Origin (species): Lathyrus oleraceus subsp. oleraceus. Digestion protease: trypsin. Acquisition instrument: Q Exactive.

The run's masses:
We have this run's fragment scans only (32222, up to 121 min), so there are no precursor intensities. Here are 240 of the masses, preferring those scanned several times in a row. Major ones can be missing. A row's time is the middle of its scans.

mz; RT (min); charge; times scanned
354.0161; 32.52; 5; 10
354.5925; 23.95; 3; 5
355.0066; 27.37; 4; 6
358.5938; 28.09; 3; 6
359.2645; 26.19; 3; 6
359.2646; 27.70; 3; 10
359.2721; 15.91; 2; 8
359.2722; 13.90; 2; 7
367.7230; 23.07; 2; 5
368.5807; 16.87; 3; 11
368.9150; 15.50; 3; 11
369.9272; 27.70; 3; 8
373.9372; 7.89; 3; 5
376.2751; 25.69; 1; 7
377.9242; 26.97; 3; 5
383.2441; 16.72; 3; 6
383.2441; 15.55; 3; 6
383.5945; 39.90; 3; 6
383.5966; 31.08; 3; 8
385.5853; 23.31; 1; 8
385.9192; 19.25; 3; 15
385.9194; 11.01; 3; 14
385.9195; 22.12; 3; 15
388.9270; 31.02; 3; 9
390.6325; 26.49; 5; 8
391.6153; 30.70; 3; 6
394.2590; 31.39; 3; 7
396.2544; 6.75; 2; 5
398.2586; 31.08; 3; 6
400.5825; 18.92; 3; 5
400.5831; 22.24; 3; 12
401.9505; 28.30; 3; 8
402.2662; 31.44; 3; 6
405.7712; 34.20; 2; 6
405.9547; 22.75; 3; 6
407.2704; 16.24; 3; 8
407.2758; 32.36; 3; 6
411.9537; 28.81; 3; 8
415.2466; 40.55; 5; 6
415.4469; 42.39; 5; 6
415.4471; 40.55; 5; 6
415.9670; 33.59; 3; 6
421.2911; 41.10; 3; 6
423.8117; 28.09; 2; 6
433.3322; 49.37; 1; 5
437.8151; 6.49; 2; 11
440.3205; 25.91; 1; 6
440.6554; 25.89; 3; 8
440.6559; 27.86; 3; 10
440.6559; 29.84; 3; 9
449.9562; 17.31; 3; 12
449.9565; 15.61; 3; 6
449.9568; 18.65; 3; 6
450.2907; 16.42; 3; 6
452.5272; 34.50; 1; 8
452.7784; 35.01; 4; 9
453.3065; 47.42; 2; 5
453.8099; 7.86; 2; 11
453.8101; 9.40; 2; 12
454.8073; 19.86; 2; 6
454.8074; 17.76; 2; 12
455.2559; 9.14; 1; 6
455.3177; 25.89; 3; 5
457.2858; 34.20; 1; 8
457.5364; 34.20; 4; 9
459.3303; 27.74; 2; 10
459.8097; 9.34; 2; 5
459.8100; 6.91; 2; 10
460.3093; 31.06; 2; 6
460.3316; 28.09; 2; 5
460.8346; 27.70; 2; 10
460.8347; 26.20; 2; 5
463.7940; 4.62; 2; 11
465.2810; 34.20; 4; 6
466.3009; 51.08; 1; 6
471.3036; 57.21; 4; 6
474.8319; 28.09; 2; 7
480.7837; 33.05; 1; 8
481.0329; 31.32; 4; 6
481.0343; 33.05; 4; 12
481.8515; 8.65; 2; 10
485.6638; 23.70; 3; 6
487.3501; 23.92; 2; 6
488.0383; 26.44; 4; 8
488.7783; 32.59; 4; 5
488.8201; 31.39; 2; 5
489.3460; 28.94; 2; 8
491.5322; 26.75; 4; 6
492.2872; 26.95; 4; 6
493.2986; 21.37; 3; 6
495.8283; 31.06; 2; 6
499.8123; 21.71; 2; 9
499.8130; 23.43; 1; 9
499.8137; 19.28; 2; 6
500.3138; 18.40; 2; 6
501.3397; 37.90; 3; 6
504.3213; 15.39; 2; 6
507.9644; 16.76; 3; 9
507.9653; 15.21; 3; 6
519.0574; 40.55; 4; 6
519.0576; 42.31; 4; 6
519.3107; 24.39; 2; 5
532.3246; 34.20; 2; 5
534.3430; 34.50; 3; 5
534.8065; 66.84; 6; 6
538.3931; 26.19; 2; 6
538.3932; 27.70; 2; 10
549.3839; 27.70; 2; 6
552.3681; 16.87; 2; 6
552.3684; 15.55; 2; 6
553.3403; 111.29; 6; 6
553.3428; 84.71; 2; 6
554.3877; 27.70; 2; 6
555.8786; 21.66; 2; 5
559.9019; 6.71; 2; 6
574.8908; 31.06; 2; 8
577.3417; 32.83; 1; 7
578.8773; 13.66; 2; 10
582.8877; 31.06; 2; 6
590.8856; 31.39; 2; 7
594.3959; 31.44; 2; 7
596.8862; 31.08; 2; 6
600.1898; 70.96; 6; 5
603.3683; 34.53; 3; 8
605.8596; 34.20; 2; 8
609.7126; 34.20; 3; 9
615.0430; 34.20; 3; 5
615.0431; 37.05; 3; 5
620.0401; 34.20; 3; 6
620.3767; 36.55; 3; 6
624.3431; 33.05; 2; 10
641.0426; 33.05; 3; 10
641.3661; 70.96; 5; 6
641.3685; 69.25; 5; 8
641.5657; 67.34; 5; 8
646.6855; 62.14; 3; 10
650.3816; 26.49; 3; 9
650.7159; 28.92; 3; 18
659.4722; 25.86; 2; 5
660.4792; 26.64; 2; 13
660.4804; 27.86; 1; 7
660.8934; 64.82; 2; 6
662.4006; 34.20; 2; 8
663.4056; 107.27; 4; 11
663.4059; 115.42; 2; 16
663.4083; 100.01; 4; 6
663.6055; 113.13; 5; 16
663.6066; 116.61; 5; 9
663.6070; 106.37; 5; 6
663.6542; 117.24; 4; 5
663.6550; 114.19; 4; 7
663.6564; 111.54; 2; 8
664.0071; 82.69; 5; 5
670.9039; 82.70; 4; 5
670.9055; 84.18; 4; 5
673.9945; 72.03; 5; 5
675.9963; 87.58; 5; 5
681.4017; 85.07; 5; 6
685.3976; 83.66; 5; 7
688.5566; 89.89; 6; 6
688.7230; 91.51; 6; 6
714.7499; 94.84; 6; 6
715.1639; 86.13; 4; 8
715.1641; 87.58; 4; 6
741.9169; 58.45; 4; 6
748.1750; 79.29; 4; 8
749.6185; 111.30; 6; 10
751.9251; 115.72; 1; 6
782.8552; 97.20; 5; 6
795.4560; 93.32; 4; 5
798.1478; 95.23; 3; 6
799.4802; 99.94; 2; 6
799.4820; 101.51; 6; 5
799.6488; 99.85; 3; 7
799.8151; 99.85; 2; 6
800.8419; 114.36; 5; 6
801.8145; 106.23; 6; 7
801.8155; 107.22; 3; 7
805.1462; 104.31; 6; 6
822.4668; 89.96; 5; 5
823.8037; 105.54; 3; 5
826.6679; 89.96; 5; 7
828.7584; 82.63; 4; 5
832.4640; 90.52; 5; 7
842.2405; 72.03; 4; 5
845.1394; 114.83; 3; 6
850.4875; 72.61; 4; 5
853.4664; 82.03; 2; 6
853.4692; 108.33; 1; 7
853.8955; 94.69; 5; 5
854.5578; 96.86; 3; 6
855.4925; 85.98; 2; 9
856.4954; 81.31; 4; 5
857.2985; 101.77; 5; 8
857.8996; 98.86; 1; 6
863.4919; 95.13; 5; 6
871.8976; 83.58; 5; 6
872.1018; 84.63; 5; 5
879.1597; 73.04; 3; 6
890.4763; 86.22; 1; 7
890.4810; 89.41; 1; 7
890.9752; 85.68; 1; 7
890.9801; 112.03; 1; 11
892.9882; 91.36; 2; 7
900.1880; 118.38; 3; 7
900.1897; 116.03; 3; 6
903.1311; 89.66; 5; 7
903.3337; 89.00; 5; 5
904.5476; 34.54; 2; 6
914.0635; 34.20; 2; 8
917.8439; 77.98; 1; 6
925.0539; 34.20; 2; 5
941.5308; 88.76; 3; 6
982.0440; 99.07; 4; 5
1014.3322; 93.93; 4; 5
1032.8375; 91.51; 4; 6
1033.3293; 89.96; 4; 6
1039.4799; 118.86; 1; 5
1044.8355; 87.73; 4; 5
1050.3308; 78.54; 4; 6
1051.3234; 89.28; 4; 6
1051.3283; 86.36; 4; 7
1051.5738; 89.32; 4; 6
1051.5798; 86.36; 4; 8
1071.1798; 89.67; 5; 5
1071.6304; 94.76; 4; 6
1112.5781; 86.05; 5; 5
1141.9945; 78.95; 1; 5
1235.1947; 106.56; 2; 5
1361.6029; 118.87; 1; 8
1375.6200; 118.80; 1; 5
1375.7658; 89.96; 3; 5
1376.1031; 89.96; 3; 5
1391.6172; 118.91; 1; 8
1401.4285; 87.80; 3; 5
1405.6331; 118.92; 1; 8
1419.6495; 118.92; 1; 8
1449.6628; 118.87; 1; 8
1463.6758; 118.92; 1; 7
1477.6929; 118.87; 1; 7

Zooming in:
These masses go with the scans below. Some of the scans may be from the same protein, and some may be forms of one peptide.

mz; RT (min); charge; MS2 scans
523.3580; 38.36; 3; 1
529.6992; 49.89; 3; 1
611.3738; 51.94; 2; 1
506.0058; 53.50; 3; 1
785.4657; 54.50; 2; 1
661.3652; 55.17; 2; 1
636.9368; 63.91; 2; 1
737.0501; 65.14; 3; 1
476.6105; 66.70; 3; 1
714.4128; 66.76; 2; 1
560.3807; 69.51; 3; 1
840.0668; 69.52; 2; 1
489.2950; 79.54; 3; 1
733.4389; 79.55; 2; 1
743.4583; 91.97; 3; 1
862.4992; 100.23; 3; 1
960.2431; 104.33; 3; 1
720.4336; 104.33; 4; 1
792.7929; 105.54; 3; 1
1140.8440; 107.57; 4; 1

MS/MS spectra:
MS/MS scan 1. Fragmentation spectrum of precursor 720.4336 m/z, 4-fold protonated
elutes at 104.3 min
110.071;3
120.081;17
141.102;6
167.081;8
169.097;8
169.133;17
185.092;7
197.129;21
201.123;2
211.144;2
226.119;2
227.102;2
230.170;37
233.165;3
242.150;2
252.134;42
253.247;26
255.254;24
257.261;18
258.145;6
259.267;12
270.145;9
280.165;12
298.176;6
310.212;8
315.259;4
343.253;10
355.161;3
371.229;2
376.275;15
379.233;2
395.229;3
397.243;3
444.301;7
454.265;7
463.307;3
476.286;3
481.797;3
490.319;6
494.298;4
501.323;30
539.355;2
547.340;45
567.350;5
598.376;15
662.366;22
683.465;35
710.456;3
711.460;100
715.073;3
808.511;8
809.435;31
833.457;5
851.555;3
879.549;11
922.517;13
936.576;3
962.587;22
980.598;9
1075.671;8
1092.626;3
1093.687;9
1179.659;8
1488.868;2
Assignments: 376.275 y1 +K(tmt), 490.319 y2 +N, 547.340 y3 +G, 662.366 y4 +D, 809.435 y5 +F, 922.517 y6 +I, 1092.626 y8 +GI, 1179.659 y9 +S, 1488.868 y12 +PVI, 343.253 b1 +(tmt)-L, 444.301 b2 +T, 501.323 b3 +G, 598.376 b4 +P, 711.460 b5 +L, 808.511 b6 +P, 879.549 b7 +A, 980.598 b8 +T, 1093.687 b9 +L, 962.587 b8-H2O, 1075.671 b9-H2O, 315.259 a1, 683.465 a5, 851.555 a7, 141.102 PA-CO internal, 167.081 PS-H2O internal, 169.097 PA internal, 169.133 PV-CO internal, 185.092 PS internal, 197.129 PV internal, 201.123 SL internal, 211.144 PL internal, 252.134 PAT-H2O internal, 258.145 ISG internal, 270.145 PAT internal, 280.165 LPS-H2O internal, 298.176 LPS internal, 310.212 LPV internal, 371.229 ISGI internal, 379.233 PLPA internal, 395.229 PSLP internal, 397.243 SLPV internal, 454.265 PVISG internal, 494.298 PSLPV internal, 567.350 PVISGI internal, 120.081 immonium F, 230.170 tag ion
Rank 1: (tmt)-LTGPLPATLPSLPVISGIIFDGNK(tmt)
Reliability: high, 99%

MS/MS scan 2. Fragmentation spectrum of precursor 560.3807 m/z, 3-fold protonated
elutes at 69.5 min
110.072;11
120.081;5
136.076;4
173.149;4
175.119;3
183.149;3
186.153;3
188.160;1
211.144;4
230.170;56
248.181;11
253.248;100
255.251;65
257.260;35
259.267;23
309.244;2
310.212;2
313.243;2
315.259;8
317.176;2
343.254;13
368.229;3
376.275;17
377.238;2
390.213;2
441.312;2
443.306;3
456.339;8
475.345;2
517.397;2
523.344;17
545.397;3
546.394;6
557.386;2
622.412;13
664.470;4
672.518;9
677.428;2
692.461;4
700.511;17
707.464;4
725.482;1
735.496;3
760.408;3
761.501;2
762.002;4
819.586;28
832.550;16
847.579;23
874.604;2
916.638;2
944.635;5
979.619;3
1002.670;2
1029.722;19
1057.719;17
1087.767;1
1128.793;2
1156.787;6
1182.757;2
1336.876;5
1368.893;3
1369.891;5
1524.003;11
Assignments: 376.275 y1 +K(tmt), 523.344 y2 +F, 622.412 y3 +V, 735.496 y4 +L, 832.550 y5 +P, 979.619 y6 +F, 1336.876 y7 +K(tmt), 343.254 b1 +(tmt)-I, 700.511 b2 +K(tmt), 847.579 b3 +F, 944.635 b4 +P, 1057.719 b5 +L, 1156.787 b6 +V, 315.259 a1, 672.518 a2, 819.586 a3, 916.638 a4, 1029.722 a5, 1128.793 a6, 310.212 PLV internal, 120.081 immonium F, 230.170 tag ion
Rank 1: (tmt)-IK(tmt)FPLVFK(tmt)
Reliability: high, 99%

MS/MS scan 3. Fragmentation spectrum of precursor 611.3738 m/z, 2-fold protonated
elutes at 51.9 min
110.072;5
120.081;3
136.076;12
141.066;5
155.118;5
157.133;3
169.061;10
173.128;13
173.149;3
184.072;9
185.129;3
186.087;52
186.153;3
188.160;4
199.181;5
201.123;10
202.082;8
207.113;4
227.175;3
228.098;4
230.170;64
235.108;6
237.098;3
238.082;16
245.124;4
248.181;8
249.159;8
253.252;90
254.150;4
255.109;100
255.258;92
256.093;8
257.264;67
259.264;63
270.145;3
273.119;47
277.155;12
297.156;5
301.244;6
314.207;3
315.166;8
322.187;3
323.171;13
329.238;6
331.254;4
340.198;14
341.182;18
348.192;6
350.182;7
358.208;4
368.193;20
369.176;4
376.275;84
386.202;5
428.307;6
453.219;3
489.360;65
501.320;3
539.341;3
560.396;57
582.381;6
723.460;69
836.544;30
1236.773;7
Assignments: -
Rank 1: unidentified

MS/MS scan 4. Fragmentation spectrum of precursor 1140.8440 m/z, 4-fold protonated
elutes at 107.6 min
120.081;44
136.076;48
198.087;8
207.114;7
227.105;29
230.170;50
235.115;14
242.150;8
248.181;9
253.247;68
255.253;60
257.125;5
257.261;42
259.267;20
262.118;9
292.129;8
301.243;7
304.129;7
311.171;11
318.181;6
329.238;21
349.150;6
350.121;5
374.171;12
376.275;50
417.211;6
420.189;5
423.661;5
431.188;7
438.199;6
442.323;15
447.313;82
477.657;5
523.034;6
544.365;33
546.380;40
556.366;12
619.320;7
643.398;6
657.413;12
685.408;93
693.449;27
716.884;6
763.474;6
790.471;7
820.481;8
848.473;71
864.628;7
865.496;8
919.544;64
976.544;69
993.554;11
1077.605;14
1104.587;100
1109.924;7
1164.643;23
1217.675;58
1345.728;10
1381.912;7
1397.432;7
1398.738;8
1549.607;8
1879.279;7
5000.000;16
Assignments: 376.275 y1 +K(tmt), 447.313 y2 +A, 546.380 y3 +V, 693.449 y4 +F, 919.544 y6 +PE, 1077.605 y8 +TG, 1164.643 y9 +S, 1398.738 y11 +YA, 329.238 b1 +(tmt)-V, 442.323 b2 +L, 556.366 b3 +N, 685.408 b4 +E, 848.473 b5 +Y, 1104.587 b7 +QQ, 1217.675 b8 +I, 1345.728 b9 +Q, 301.243 a1, 657.413 a4, 820.481 a5, 242.150 QI internal, 257.125 QQ internal, 262.118 FN internal, 292.129 YQ internal, 318.181 GLF internal, 349.150 FNS internal, 374.171 PEF internal, 420.189 YQQ internal, 120.081 immonium F, 136.076 immonium Y, 230.170 tag ion
Rank 1: (tmt)-VLNEYQQIQSFSAFNSIFNNTGLFGIYASTGPEFVAK(tmt)
Reliability: fairly high, 90%

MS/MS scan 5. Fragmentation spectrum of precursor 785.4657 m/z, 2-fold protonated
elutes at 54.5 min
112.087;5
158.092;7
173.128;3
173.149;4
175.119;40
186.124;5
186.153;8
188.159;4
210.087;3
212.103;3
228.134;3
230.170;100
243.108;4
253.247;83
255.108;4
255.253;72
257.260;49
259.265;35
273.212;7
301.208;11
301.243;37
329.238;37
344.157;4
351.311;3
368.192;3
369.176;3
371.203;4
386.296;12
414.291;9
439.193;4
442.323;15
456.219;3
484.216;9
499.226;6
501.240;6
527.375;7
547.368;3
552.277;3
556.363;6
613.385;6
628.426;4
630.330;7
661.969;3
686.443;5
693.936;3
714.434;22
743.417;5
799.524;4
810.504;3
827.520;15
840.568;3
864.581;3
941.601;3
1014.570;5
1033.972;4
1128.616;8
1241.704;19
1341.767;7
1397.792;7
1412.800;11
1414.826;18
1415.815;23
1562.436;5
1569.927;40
Assignments: 175.119 y1 +R, 630.330 y6, 743.417 y7 +L, 1014.570 y10 +GTL, 1128.616 y11 +N, 1241.704 y12 +L, 329.238 b1 +(tmt)-V, 442.323 b2 +L, 556.363 b3 +N, 613.385 b4 +G, 714.434 b5 +T, 827.520 b6 +L, 158.092 y1-NH3, 371.203 y3-NH3, 301.243 a1, 686.443 a5, 799.524 a6, 1569.927 parent, 228.134 LGG internal, 243.108 GGQ internal, 112.087 immonium R-NH3, 230.170 tag ion
Rank 1: (tmt)-VLNGTLLGGQNVR
Reliability: high, 99%

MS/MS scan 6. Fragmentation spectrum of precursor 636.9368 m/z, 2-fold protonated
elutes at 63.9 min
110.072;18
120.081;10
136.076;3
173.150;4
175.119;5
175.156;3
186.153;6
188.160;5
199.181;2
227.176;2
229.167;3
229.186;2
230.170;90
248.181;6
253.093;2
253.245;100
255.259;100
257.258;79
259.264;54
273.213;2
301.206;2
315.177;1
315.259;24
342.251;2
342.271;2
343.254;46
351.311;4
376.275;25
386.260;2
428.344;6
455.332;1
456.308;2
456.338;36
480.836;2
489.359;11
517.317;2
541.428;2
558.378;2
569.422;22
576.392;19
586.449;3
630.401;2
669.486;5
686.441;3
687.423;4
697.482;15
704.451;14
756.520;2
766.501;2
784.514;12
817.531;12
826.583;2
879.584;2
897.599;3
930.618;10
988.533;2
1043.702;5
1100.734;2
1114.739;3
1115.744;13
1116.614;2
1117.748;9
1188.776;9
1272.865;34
Assignments: 376.275 y1 +K(tmt), 489.359 y2 +L, 576.392 y3 +S, 704.451 y4 +Q, 817.531 y5 +L, 930.618 y6 +L, 343.254 b1 +(tmt)-L, 456.338 b2 +L, 569.422 b3 +L, 697.482 b4 +Q, 784.514 b5 +S, 897.599 b6 +L, 558.378 y3-H2O, 686.441 y4-H2O, 687.423 y4-NH3, 766.501 b5-H2O, 879.584 b6-H2O, 315.259 a1, 428.344 a2, 541.428 a3, 669.486 a4, 756.520 a5, 1272.865 parent, 230.170 tag ion
Rank 1: (tmt)-LLLQSLK(tmt)
Reliability: high, 98%

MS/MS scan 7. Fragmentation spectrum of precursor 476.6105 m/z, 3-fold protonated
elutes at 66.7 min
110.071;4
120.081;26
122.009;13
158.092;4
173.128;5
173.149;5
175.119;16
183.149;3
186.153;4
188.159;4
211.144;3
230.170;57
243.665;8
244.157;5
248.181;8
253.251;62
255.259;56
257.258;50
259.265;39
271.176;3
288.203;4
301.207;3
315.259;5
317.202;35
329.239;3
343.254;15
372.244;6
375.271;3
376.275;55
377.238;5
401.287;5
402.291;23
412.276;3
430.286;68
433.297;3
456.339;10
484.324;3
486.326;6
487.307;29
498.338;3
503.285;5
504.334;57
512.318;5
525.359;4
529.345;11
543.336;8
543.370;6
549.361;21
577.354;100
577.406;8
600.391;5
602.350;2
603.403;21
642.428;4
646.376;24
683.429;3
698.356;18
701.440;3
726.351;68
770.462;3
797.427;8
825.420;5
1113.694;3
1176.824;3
Assignments: 376.275 y1 +K[+229.1629], 504.334 y2 +Q, 603.403 y3 +V, 317.202 b1 +[+229.1629]-S, 430.286 b2 +I, 577.354 b3 +F, 726.351 b4 +C[+45.9877], 825.420 b5 +V, 486.326 y2-H2O, 487.307 y2-NH3, 244.157 y2-NH3(2+), 412.276 b2-H2O, 402.291 a2, 549.361 a3, 698.356 a4, 797.427 a5, 120.081 immonium F, 230.170 tag ion
Rank 1: [+229.1629]-SIFC[+45.9877]VVQK[+229.1629]
Reliability: fairly high, 90%

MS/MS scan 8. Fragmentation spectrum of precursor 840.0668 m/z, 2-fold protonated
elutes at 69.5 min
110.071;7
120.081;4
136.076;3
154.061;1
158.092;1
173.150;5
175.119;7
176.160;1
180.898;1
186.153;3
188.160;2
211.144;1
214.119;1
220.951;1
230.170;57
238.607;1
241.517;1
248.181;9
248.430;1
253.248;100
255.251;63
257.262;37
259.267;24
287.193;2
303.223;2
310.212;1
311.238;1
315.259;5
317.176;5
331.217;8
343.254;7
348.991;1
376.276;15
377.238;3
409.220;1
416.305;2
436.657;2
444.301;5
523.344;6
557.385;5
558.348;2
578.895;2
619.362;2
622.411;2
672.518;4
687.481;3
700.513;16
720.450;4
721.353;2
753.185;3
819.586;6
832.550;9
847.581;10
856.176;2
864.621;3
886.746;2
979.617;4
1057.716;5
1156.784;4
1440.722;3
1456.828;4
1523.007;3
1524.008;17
The same neutral mass as scan 2, in a different charge state and at about the same time. Recurring here: that scan's b3, b5, b6, y1, y2, y3, y5 and y6.
Assignments: 376.276 y1 +K(tmt), 523.344 y2 +F, 622.411 y3 +V, 832.550 y5 +PL, 979.617 y6 +F, 343.254 b1 +(tmt)-I, 700.513 b2 +K(tmt), 847.581 b3 +F, 1057.716 b5 +PL, 1156.784 b6 +V, 578.895 b6(2+), 315.259 a1, 672.518 a2, 819.586 a3, 120.081 immonium F, 230.170 tag ion
Rank 1: (tmt)-IK(tmt)FPLVFK(tmt)
Reliability: high, 99%

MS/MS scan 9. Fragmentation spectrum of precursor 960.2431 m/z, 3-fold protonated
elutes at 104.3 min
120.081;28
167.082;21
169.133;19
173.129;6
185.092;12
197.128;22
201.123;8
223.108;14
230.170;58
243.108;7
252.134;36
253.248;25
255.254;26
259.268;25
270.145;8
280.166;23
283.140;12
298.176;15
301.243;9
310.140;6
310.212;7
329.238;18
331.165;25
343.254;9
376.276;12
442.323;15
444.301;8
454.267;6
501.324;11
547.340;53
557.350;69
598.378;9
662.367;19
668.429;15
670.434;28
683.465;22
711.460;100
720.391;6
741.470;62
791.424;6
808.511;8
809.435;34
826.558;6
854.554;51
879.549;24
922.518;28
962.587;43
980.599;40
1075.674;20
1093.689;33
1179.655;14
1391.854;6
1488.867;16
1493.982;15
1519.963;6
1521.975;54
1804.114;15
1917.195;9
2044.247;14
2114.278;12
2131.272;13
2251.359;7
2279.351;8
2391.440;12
Same neutral mass as scan 1, at another charge and at about the same time. Recurring here: scan 1's b9, y1, y3, y4, y5, y6, y9 and y12.
Assignments: 376.276 y1 +K(tmt), 547.340 y3 +GN, 662.367 y4 +D, 809.435 y5 +F, 922.518 y6 +I, 1179.655 y9 +SGI, 1488.867 y12 +PVI, 343.254 b1 +(tmt)-L, 444.301 b2 +T, 501.324 b3 +G, 598.378 b4 +P, 711.460 b5 +L, 808.511 b6 +P, 879.549 b7 +A, 980.599 b8 +T, 1093.689 b9 +L, 791.424 y5-H2O, 962.587 b8-H2O, 1075.674 b9-H2O, 683.465 a5, 252.134 PAT-H2O internal, 270.145 PAT internal, 280.166 LPS-H2O internal, 298.176 LPS internal, 310.212 LPV internal, 454.267 PVISG internal, 120.081 immonium F, 230.170 tag ion
Rank 1: (tmt)-LTGPLPATLPSLPVISGIIFDGNK(tmt)
Reliability: high, 99%

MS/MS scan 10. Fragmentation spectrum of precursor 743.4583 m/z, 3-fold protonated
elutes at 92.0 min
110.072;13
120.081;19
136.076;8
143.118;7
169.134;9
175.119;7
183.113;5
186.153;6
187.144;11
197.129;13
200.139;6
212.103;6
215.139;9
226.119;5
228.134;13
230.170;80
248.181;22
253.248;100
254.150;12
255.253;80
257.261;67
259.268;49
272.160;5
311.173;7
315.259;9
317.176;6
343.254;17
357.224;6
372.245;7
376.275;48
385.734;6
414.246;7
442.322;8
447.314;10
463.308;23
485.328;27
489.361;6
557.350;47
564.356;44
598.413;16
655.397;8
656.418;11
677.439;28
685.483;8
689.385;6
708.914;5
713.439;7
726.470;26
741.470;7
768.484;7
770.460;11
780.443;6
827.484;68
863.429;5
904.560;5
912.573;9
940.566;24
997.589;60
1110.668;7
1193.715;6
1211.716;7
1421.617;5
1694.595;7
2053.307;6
Assignments: 376.275 y1 +K(tmt), 463.308 y2 +S, 564.356 y3 +T, 677.439 y4 +I, 904.560 y6 +NL, 343.254 b1 +(tmt)-L, 442.322 b2 +V, 557.350 b3 +D, 656.418 b4 +V, 713.439 b5 +G, 770.460 b6 +G, 827.484 b7 +G, 940.566 b8 +L, 997.589 b9 +G, 1110.668 b10 +I, 1211.716 b11 +T, 1193.715 b11-H2O, 315.259 a1, 912.573 a8, 228.134 GGL internal, 254.150 GIT-H2O internal, 272.160 GIT internal, 230.170 tag ion
Rank 1: (tmt)-LVDVGGGLGITINLITSK(tmt)
Reliability: high, 99%

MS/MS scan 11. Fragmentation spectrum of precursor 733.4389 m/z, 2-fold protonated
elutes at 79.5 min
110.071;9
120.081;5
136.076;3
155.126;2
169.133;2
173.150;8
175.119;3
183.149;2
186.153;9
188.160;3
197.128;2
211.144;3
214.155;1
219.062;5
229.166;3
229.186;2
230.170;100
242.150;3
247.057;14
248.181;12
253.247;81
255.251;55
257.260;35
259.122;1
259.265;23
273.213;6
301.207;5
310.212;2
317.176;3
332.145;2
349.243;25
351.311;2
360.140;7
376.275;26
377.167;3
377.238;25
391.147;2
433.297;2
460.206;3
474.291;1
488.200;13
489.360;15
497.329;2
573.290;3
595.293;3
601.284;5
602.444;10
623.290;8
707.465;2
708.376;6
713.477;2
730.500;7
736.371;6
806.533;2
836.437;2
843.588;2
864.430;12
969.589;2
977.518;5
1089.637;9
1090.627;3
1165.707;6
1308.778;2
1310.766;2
Assignments: 376.275 y1 +K[+229.1629], 489.360 y2 +I, 602.444 y3 +I, 730.500 y4 +Q, 843.588 y5 +I, 1089.637 y7 +PC[+45.9877], 377.238 b1 +[+229.1629]-F, 474.291 b2 +P, 623.290 b3 +C[+45.9877], 736.371 b4 +I, 864.430 b5 +Q, 977.518 b6 +I, 713.477 y4-NH3, 349.243 a1, 595.293 a3, 708.376 a4, 836.437 a5, 360.140 PC[+45.9877]I internal, 391.147 C[+45.9877]IQ internal, 488.200 PC[+45.9877]IQ internal, 601.284 PC[+45.9877]IQI internal, 120.081 immonium F, 230.170 tag ion
Rank 1: [+229.1629]-FPC[+45.9877]IQIIK[+229.1629]
Reliability: fairly high, 90%

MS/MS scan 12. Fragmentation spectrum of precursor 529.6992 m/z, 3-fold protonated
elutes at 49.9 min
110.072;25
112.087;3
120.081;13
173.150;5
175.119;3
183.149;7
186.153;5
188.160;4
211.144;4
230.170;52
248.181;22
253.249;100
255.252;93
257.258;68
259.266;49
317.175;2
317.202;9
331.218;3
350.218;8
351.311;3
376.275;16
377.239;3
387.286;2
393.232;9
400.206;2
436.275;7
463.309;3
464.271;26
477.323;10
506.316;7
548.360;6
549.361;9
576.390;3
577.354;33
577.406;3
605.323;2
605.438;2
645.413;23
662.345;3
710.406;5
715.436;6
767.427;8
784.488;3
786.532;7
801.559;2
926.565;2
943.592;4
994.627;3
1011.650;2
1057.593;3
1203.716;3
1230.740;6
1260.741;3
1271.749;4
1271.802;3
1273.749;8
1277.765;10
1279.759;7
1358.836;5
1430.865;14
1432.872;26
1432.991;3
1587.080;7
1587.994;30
Assignments: 376.275 y1 +K(tmt), 463.309 y2 +S, 576.390 y3 +L, 786.532 y5 +PI, 331.218 b1 +(tmt)-T, 801.559 b3 +LK(tmt), 1587.080 parent, 230.170 tag ion
Rank 1: (tmt)-TLK(tmt)PILSK(tmt)
Reliability: fairly high, 90%
Looks chimeric with: (tmt)-SFLPIRPATK(tmt), 3+, precursor 530.00. Ions: 464.271 b2, 477.323 y2, 548.360 y3, 577.354 b3, 645.413 y4, 943.592 b6, 1011.650 y7, 1271.802 y9

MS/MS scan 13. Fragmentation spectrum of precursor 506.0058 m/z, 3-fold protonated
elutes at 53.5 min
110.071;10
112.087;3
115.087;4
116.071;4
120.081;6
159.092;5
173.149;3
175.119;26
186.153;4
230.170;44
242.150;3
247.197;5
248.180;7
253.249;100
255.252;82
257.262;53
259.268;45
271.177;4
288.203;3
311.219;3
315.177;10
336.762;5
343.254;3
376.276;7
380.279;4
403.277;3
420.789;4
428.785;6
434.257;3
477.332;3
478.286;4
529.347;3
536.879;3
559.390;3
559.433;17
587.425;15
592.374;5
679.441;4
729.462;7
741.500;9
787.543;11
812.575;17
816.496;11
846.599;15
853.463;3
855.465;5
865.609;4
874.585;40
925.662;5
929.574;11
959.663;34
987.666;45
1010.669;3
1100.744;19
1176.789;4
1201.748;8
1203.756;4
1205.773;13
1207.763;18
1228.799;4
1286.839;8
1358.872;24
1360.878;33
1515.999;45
Assignments: 175.119 y1 +R, 288.203 y2 +L, 529.347 y4 +IQ, 729.462 y6 +SL, 816.496 y7 +S, 929.574 y8 +L, 587.425 b1 +(tmt)-K(tmt), 787.543 b3 +LS, 874.585 b4 +S, 987.666 b5 +L, 1100.744 b6 +I, 1228.799 b7 +Q, 271.177 y2-NH3, 428.785 b4-H2O(2+), 559.433 a1, 959.663 a5, 1515.999 parent, 112.087 immonium R-NH3, 230.170 tag ion
Rank 1: (tmt)-K(tmt)LSSLIQLR
Reliability: high, 99%

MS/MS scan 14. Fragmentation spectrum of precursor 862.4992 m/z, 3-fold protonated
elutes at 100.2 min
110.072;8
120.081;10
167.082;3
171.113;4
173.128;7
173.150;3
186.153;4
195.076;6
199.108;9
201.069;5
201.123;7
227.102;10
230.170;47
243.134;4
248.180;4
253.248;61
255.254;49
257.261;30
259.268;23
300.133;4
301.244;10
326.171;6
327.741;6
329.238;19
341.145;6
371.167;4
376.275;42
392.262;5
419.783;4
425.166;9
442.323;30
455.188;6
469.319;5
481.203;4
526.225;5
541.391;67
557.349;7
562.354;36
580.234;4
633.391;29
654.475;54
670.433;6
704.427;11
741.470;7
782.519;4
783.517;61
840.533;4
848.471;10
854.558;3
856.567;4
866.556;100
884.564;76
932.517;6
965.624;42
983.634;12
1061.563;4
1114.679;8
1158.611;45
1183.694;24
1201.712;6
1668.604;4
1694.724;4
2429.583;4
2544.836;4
Assignments: 376.275 y1 +K(tmt), 562.354 y2 +W, 633.391 y3 +A, 704.427 y4 +A, 932.517 y6 +NN, 1061.563 y7 +E, 1158.611 y8 +P, 329.238 b1 +(tmt)-V, 442.323 b2 +I, 541.391 b3 +V, 654.475 b4 +L, 783.517 b5 +E, 884.564 b6 +T, 983.634 b7 +V, 1114.679 b8 +M, 1201.712 b9 +S, 866.556 b6-H2O, 965.624 b7-H2O, 1183.694 b9-H2O, 301.244 a1, 856.567 a6, 173.128 TV-CO internal, 199.108 PE-CO internal, 201.123 TV internal, 227.102 PE internal, 243.134 LE internal, 300.133 NNA internal, 341.145 PEN internal, 371.167 NNAA internal, 455.188 PENN internal, 526.225 PENNA internal, 230.170 tag ion
Rank 1: (tmt)-VIVLETVMSIIPENNAAWK(tmt)
Reliability: high, 99%

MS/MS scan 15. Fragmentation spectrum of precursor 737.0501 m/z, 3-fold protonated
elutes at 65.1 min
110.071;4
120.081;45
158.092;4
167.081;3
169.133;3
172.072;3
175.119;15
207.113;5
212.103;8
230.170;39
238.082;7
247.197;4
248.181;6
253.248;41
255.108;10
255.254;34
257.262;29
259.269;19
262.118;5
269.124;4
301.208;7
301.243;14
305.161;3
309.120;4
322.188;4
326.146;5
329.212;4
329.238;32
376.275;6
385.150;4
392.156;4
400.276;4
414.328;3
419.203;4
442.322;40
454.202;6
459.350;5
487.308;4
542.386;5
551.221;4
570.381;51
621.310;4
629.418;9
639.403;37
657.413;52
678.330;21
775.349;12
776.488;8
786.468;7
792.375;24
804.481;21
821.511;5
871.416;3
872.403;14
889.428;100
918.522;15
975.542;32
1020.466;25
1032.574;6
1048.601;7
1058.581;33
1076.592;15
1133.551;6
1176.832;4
Assignments: 175.119 y1 +R, 322.188 y2 +F, 621.310 y5 +GQN, 678.330 y6 +G, 792.375 y7 +N, 889.428 y8 +P, 1020.466 y9 +M, 1133.551 y10 +I, 329.238 b1 +(tmt)-V, 442.322 b2 +L, 570.381 b3 +Q, 657.413 b4 +S, 804.481 b5 +F, 918.522 b6 +N, 975.542 b7 +G, 1076.592 b8 +T, 158.092 y1-NH3, 305.161 y2-NH3, 419.203 y3-NH3, 775.349 y7-NH3, 872.403 y8-NH3, 639.403 b4-H2O, 786.468 b5-H2O, 1058.581 b8-H2O, 301.243 a1, 414.328 a2, 542.386 a3, 629.418 a4, 776.488 a5, 1048.601 a8, 172.072 NG internal, 212.103 PN internal, 262.118 FN internal, 269.124 PNG internal, 326.146 PNGG internal, 454.202 PNGGQ internal, 120.081 immonium F, 230.170 tag ion
Rank 1: (tmt)-VLQSFNGTIMPNGGQNFR
Reliability: high, 99%

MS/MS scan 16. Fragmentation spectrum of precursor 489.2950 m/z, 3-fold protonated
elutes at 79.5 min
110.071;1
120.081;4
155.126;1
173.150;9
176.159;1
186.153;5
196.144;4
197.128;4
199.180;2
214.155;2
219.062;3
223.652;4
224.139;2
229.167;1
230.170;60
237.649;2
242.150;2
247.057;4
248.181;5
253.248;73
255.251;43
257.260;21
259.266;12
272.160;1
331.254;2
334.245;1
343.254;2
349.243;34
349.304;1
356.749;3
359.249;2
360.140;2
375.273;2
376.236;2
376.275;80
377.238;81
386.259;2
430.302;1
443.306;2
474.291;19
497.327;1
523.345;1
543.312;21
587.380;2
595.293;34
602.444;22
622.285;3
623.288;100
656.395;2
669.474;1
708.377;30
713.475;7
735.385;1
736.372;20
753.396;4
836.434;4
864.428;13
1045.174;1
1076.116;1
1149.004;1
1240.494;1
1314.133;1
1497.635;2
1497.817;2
Same neutral mass as scan 11, in a different charge state and at about the same time. The peaks in common include scan 11's b1, b2, b3, b4, b5, y1 and y3.
Assignments: 376.275 y1 +K[+229.1629], 602.444 y3 +II, 377.238 b1 +[+229.1629]-F, 474.291 b2 +P, 623.288 b3 +C[+45.9877], 736.372 b4 +I, 864.428 b5 +Q, 359.249 y1-NH3, 713.475 y4-NH3, 349.243 a1, 595.293 a3, 708.377 a4, 836.434 a5, 214.155 IQ-CO internal, 219.062 PC[+45.9877]-CO internal, 242.150 IQ internal, 247.057 PC[+45.9877] internal, 360.140 PC[+45.9877]I internal, 120.081 immonium F, 230.170 tag ion
Rank 1: [+229.1629]-FPC[+45.9877]IQIIK[+229.1629]
Reliability: fairly high, 90%

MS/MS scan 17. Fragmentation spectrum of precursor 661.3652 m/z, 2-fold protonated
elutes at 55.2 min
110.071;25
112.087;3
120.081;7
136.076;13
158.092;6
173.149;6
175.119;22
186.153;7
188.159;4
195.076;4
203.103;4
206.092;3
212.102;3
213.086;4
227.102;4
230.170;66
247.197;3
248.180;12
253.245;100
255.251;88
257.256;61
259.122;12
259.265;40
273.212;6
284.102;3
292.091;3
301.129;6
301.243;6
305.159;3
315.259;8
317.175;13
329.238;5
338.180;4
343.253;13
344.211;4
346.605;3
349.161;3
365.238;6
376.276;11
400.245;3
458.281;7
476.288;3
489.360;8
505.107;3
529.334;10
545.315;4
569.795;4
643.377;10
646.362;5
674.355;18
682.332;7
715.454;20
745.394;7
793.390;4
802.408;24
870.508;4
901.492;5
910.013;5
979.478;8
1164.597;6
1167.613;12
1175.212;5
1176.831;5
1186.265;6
Assignments: 175.119 y1 +R, 338.180 y2 +Y, 793.390 y6, 979.478 y7 +W, 343.253 b1 +(tmt)-L, 529.334 b2 +W, 643.377 b3 +N, 870.508 b5 +LN, 158.092 y1-NH3, 315.259 a1, 112.087 immonium R-NH3, 136.076 immonium Y, 230.170 tag ion
Rank 1: (tmt)-LWNLNNYR
Reliability: medium, 65%
Competing matches: none of these, very low, 35%

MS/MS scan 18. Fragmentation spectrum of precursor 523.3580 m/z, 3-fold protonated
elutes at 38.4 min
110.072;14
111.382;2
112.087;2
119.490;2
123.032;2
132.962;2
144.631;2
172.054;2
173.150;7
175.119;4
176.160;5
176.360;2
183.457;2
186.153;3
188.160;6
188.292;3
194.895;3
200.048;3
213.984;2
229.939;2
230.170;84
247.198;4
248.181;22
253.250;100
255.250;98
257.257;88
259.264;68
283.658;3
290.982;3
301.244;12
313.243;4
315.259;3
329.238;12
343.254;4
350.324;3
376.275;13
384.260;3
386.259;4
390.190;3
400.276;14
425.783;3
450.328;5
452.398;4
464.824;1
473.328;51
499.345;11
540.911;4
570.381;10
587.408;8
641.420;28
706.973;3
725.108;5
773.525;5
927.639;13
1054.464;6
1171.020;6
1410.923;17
Assignments: 376.275 y1 +K(tmt), 473.328 y2 +P, 641.420 y4 +PA, 329.238 b1 +(tmt)-V, 400.276 b2 +A, 499.345 b3 +V, 570.381 b4 +A, 927.639 b5 +K(tmt), 301.244 a1, 230.170 tag ion
Rank 1: (tmt)-VAVAK(tmt)PAPK(tmt)
Reliability: high, 99%

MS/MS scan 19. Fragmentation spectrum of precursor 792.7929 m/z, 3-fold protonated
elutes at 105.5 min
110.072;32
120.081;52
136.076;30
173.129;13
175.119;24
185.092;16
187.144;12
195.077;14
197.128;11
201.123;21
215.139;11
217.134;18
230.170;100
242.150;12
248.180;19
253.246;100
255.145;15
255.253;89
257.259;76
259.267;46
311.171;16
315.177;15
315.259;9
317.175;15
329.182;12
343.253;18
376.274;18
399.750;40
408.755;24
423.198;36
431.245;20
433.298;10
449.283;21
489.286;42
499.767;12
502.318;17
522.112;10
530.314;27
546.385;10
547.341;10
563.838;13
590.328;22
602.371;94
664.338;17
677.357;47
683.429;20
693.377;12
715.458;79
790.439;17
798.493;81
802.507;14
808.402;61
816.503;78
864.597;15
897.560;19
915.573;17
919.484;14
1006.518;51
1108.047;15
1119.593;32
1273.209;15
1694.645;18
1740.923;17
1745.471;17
Assignments: 175.119 y1 +R, 590.328 y5, 677.357 y6 +S, 790.439 y7 +L, 919.484 y8 +E, 1006.518 y9 +S, 1119.593 y10 +L, 489.286 b3 +(tmt)-TSA, 602.371 b4 +L, 715.458 b5 +L, 816.503 b6 +T, 915.573 b7 +V, 798.493 b6-H2O, 897.560 b7-H2O, 311.171 TVQ-H2O internal, 329.182 TVQ internal, 230.170 tag ion
Rank 1: (tmt)-TSALLTVQTLLSELSSLQSR
Reliability: high, 99%

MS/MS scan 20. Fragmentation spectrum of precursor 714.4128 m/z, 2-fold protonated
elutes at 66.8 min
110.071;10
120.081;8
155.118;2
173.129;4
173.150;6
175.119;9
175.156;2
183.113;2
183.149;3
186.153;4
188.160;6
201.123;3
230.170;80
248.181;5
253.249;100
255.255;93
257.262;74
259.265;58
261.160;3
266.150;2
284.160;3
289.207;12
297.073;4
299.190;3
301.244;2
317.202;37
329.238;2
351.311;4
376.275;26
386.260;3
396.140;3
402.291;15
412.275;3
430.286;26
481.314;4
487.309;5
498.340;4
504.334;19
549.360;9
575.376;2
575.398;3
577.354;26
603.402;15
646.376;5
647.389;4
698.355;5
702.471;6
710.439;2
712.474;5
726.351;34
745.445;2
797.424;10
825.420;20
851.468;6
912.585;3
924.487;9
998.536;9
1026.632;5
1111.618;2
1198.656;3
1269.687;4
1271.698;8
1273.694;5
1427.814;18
Same neutral mass as scan 7, in a different charge state and at about the same time. The peaks in common include that scan's b1, b2, b3, b4, b5, y1, y2 and y3.
Assignments: 376.275 y1 +K[+229.1629], 504.334 y2 +Q, 603.402 y3 +V, 702.471 y4 +V, 851.468 y5 +C[+45.9877], 998.536 y6 +F, 1111.618 y7 +I, 317.202 b1 +[+229.1629]-S, 430.286 b2 +I, 577.354 b3 +F, 726.351 b4 +C[+45.9877], 825.420 b5 +V, 924.487 b6 +V, 487.309 y2-NH3, 412.275 b2-H2O, 289.207 a1, 402.291 a2, 549.360 a3, 698.355 a4, 797.424 a5, 1427.814 parent, 396.140 FC[+45.9877]V internal, 120.081 immonium F, 230.170 tag ion
Rank 1: [+229.1629]-SIFC[+45.9877]VVQK[+229.1629]
Reliability: fairly high, 90%

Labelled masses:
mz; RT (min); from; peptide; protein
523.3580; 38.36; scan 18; (tmt)-VAVAK(tmt)PAPK(tmt); his5
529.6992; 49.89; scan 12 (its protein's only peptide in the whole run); (tmt)-TLK(tmt)PILSK(tmt); Thioredoxin reductase (A0A9D4W9B3) (rests on one peptide)
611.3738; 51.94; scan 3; unlabelled; -
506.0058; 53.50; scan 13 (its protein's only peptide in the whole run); (tmt)-K(tmt)LSSLIQLR; Protein LURP-one-related 15 (A0A9D5A5K7) (rests on one peptide)
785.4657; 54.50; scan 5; (tmt)-VLNGTLLGGQNVR; Polyadenylate-binding protein rbp45 (A0A9D4X9B6)
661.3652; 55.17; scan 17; (tmt)-LWNLNNYR (uncertain); Pre-mRNA-processing-splicing factor 8A (A0A9D4X5L1), if the peptide is right
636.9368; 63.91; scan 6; (tmt)-LLLQSLK(tmt); his5
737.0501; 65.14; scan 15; (tmt)-VLQSFNGTIMPNGGQNFR; Polyadenylate-binding protein rbp45 (A0A9D4X9B6)
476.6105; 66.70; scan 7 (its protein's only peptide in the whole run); [+229.1629]-SIFC[+45.9877]VVQK[+229.1629]; Co-chaperone protein p23 (A0A9D5A8A6) (rests on one peptide)
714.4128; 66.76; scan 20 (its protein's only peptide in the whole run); [+229.1629]-SIFC[+45.9877]VVQK[+229.1629]; Co-chaperone protein p23 (A0A9D5A8A6) (rests on one peptide)
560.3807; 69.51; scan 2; (tmt)-IK(tmt)FPLVFK(tmt); 60S ribosomal protein L18a-2 (A0A9D5GZV6)
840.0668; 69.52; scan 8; (tmt)-IK(tmt)FPLVFK(tmt); 60S ribosomal protein L18a-2 (A0A9D5GZV6)
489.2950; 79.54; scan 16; [+229.1629]-FPC[+45.9877]IQIIK[+229.1629]; 60S ribosomal protein L18a-2 (A0A9D5GZV6)
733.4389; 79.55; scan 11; [+229.1629]-FPC[+45.9877]IQIIK[+229.1629]; 60S ribosomal protein L18a-2 (A0A9D5GZV6)
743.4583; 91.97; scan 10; (tmt)-LVDVGGGLGITINLITSK(tmt); caffeate O-methyltransferase (A0A9D4XRZ6)
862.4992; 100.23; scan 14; (tmt)-VIVLETVMSIIPENNAAWK(tmt); caffeate O-methyltransferase (A0A9D4XRZ6)
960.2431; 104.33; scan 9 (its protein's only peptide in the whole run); (tmt)-LTGPLPATLPSLPVISGIIFDGNK(tmt); Leucine-rich repeat-containing N-terminal plant-type domain-containing protein (A0A9D4VMD1) (rests on one peptide)
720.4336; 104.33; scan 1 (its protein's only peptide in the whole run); (tmt)-LTGPLPATLPSLPVISGIIFDGNK(tmt); Leucine-rich repeat-containing N-terminal plant-type domain-containing protein (A0A9D4VMD1) (rests on one peptide)
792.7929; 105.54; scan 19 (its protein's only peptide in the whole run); (tmt)-TSALLTVQTLLSELSSLQSR; Sorting nexin 2B (A0A9D5B8Z7) (rests on one peptide)
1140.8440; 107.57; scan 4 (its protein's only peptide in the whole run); (tmt)-VLNEYQQIQSFSAFNSIFNNTGLFGIYASTGPEFVAK(tmt); Complex III subunit II (A0A9D4XLW6) (rests on one peptide)

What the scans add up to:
- Scans 2, 8, 11 and 16: 2 peptides of 60S ribosomal protein L18a-2 (KIW84_015067, A0A9D5GZV6). These scans cover residues 153-160 and 182-189 of its 211 residues.
- Scans 5 and 15: 2 peptides of Polyadenylate-binding protein rbp45 (KIW84_040192, A0A9D4X9B6). These scans cover residues 131-148 and 328-340 of its 410 residues.
- Scans 6 and 18: 2 peptides of Histone H1 subtype 5 (his5, G8YZL3). These scans cover residues 95-101 and 214-222 of its 256 residues.
- Scans 10 and 14: 2 peptides of caffeate O-methyltransferase (KIW84_030048, A0A9D4XRZ6). These scans cover residues 200-217 and 289-307 of its 359 residues.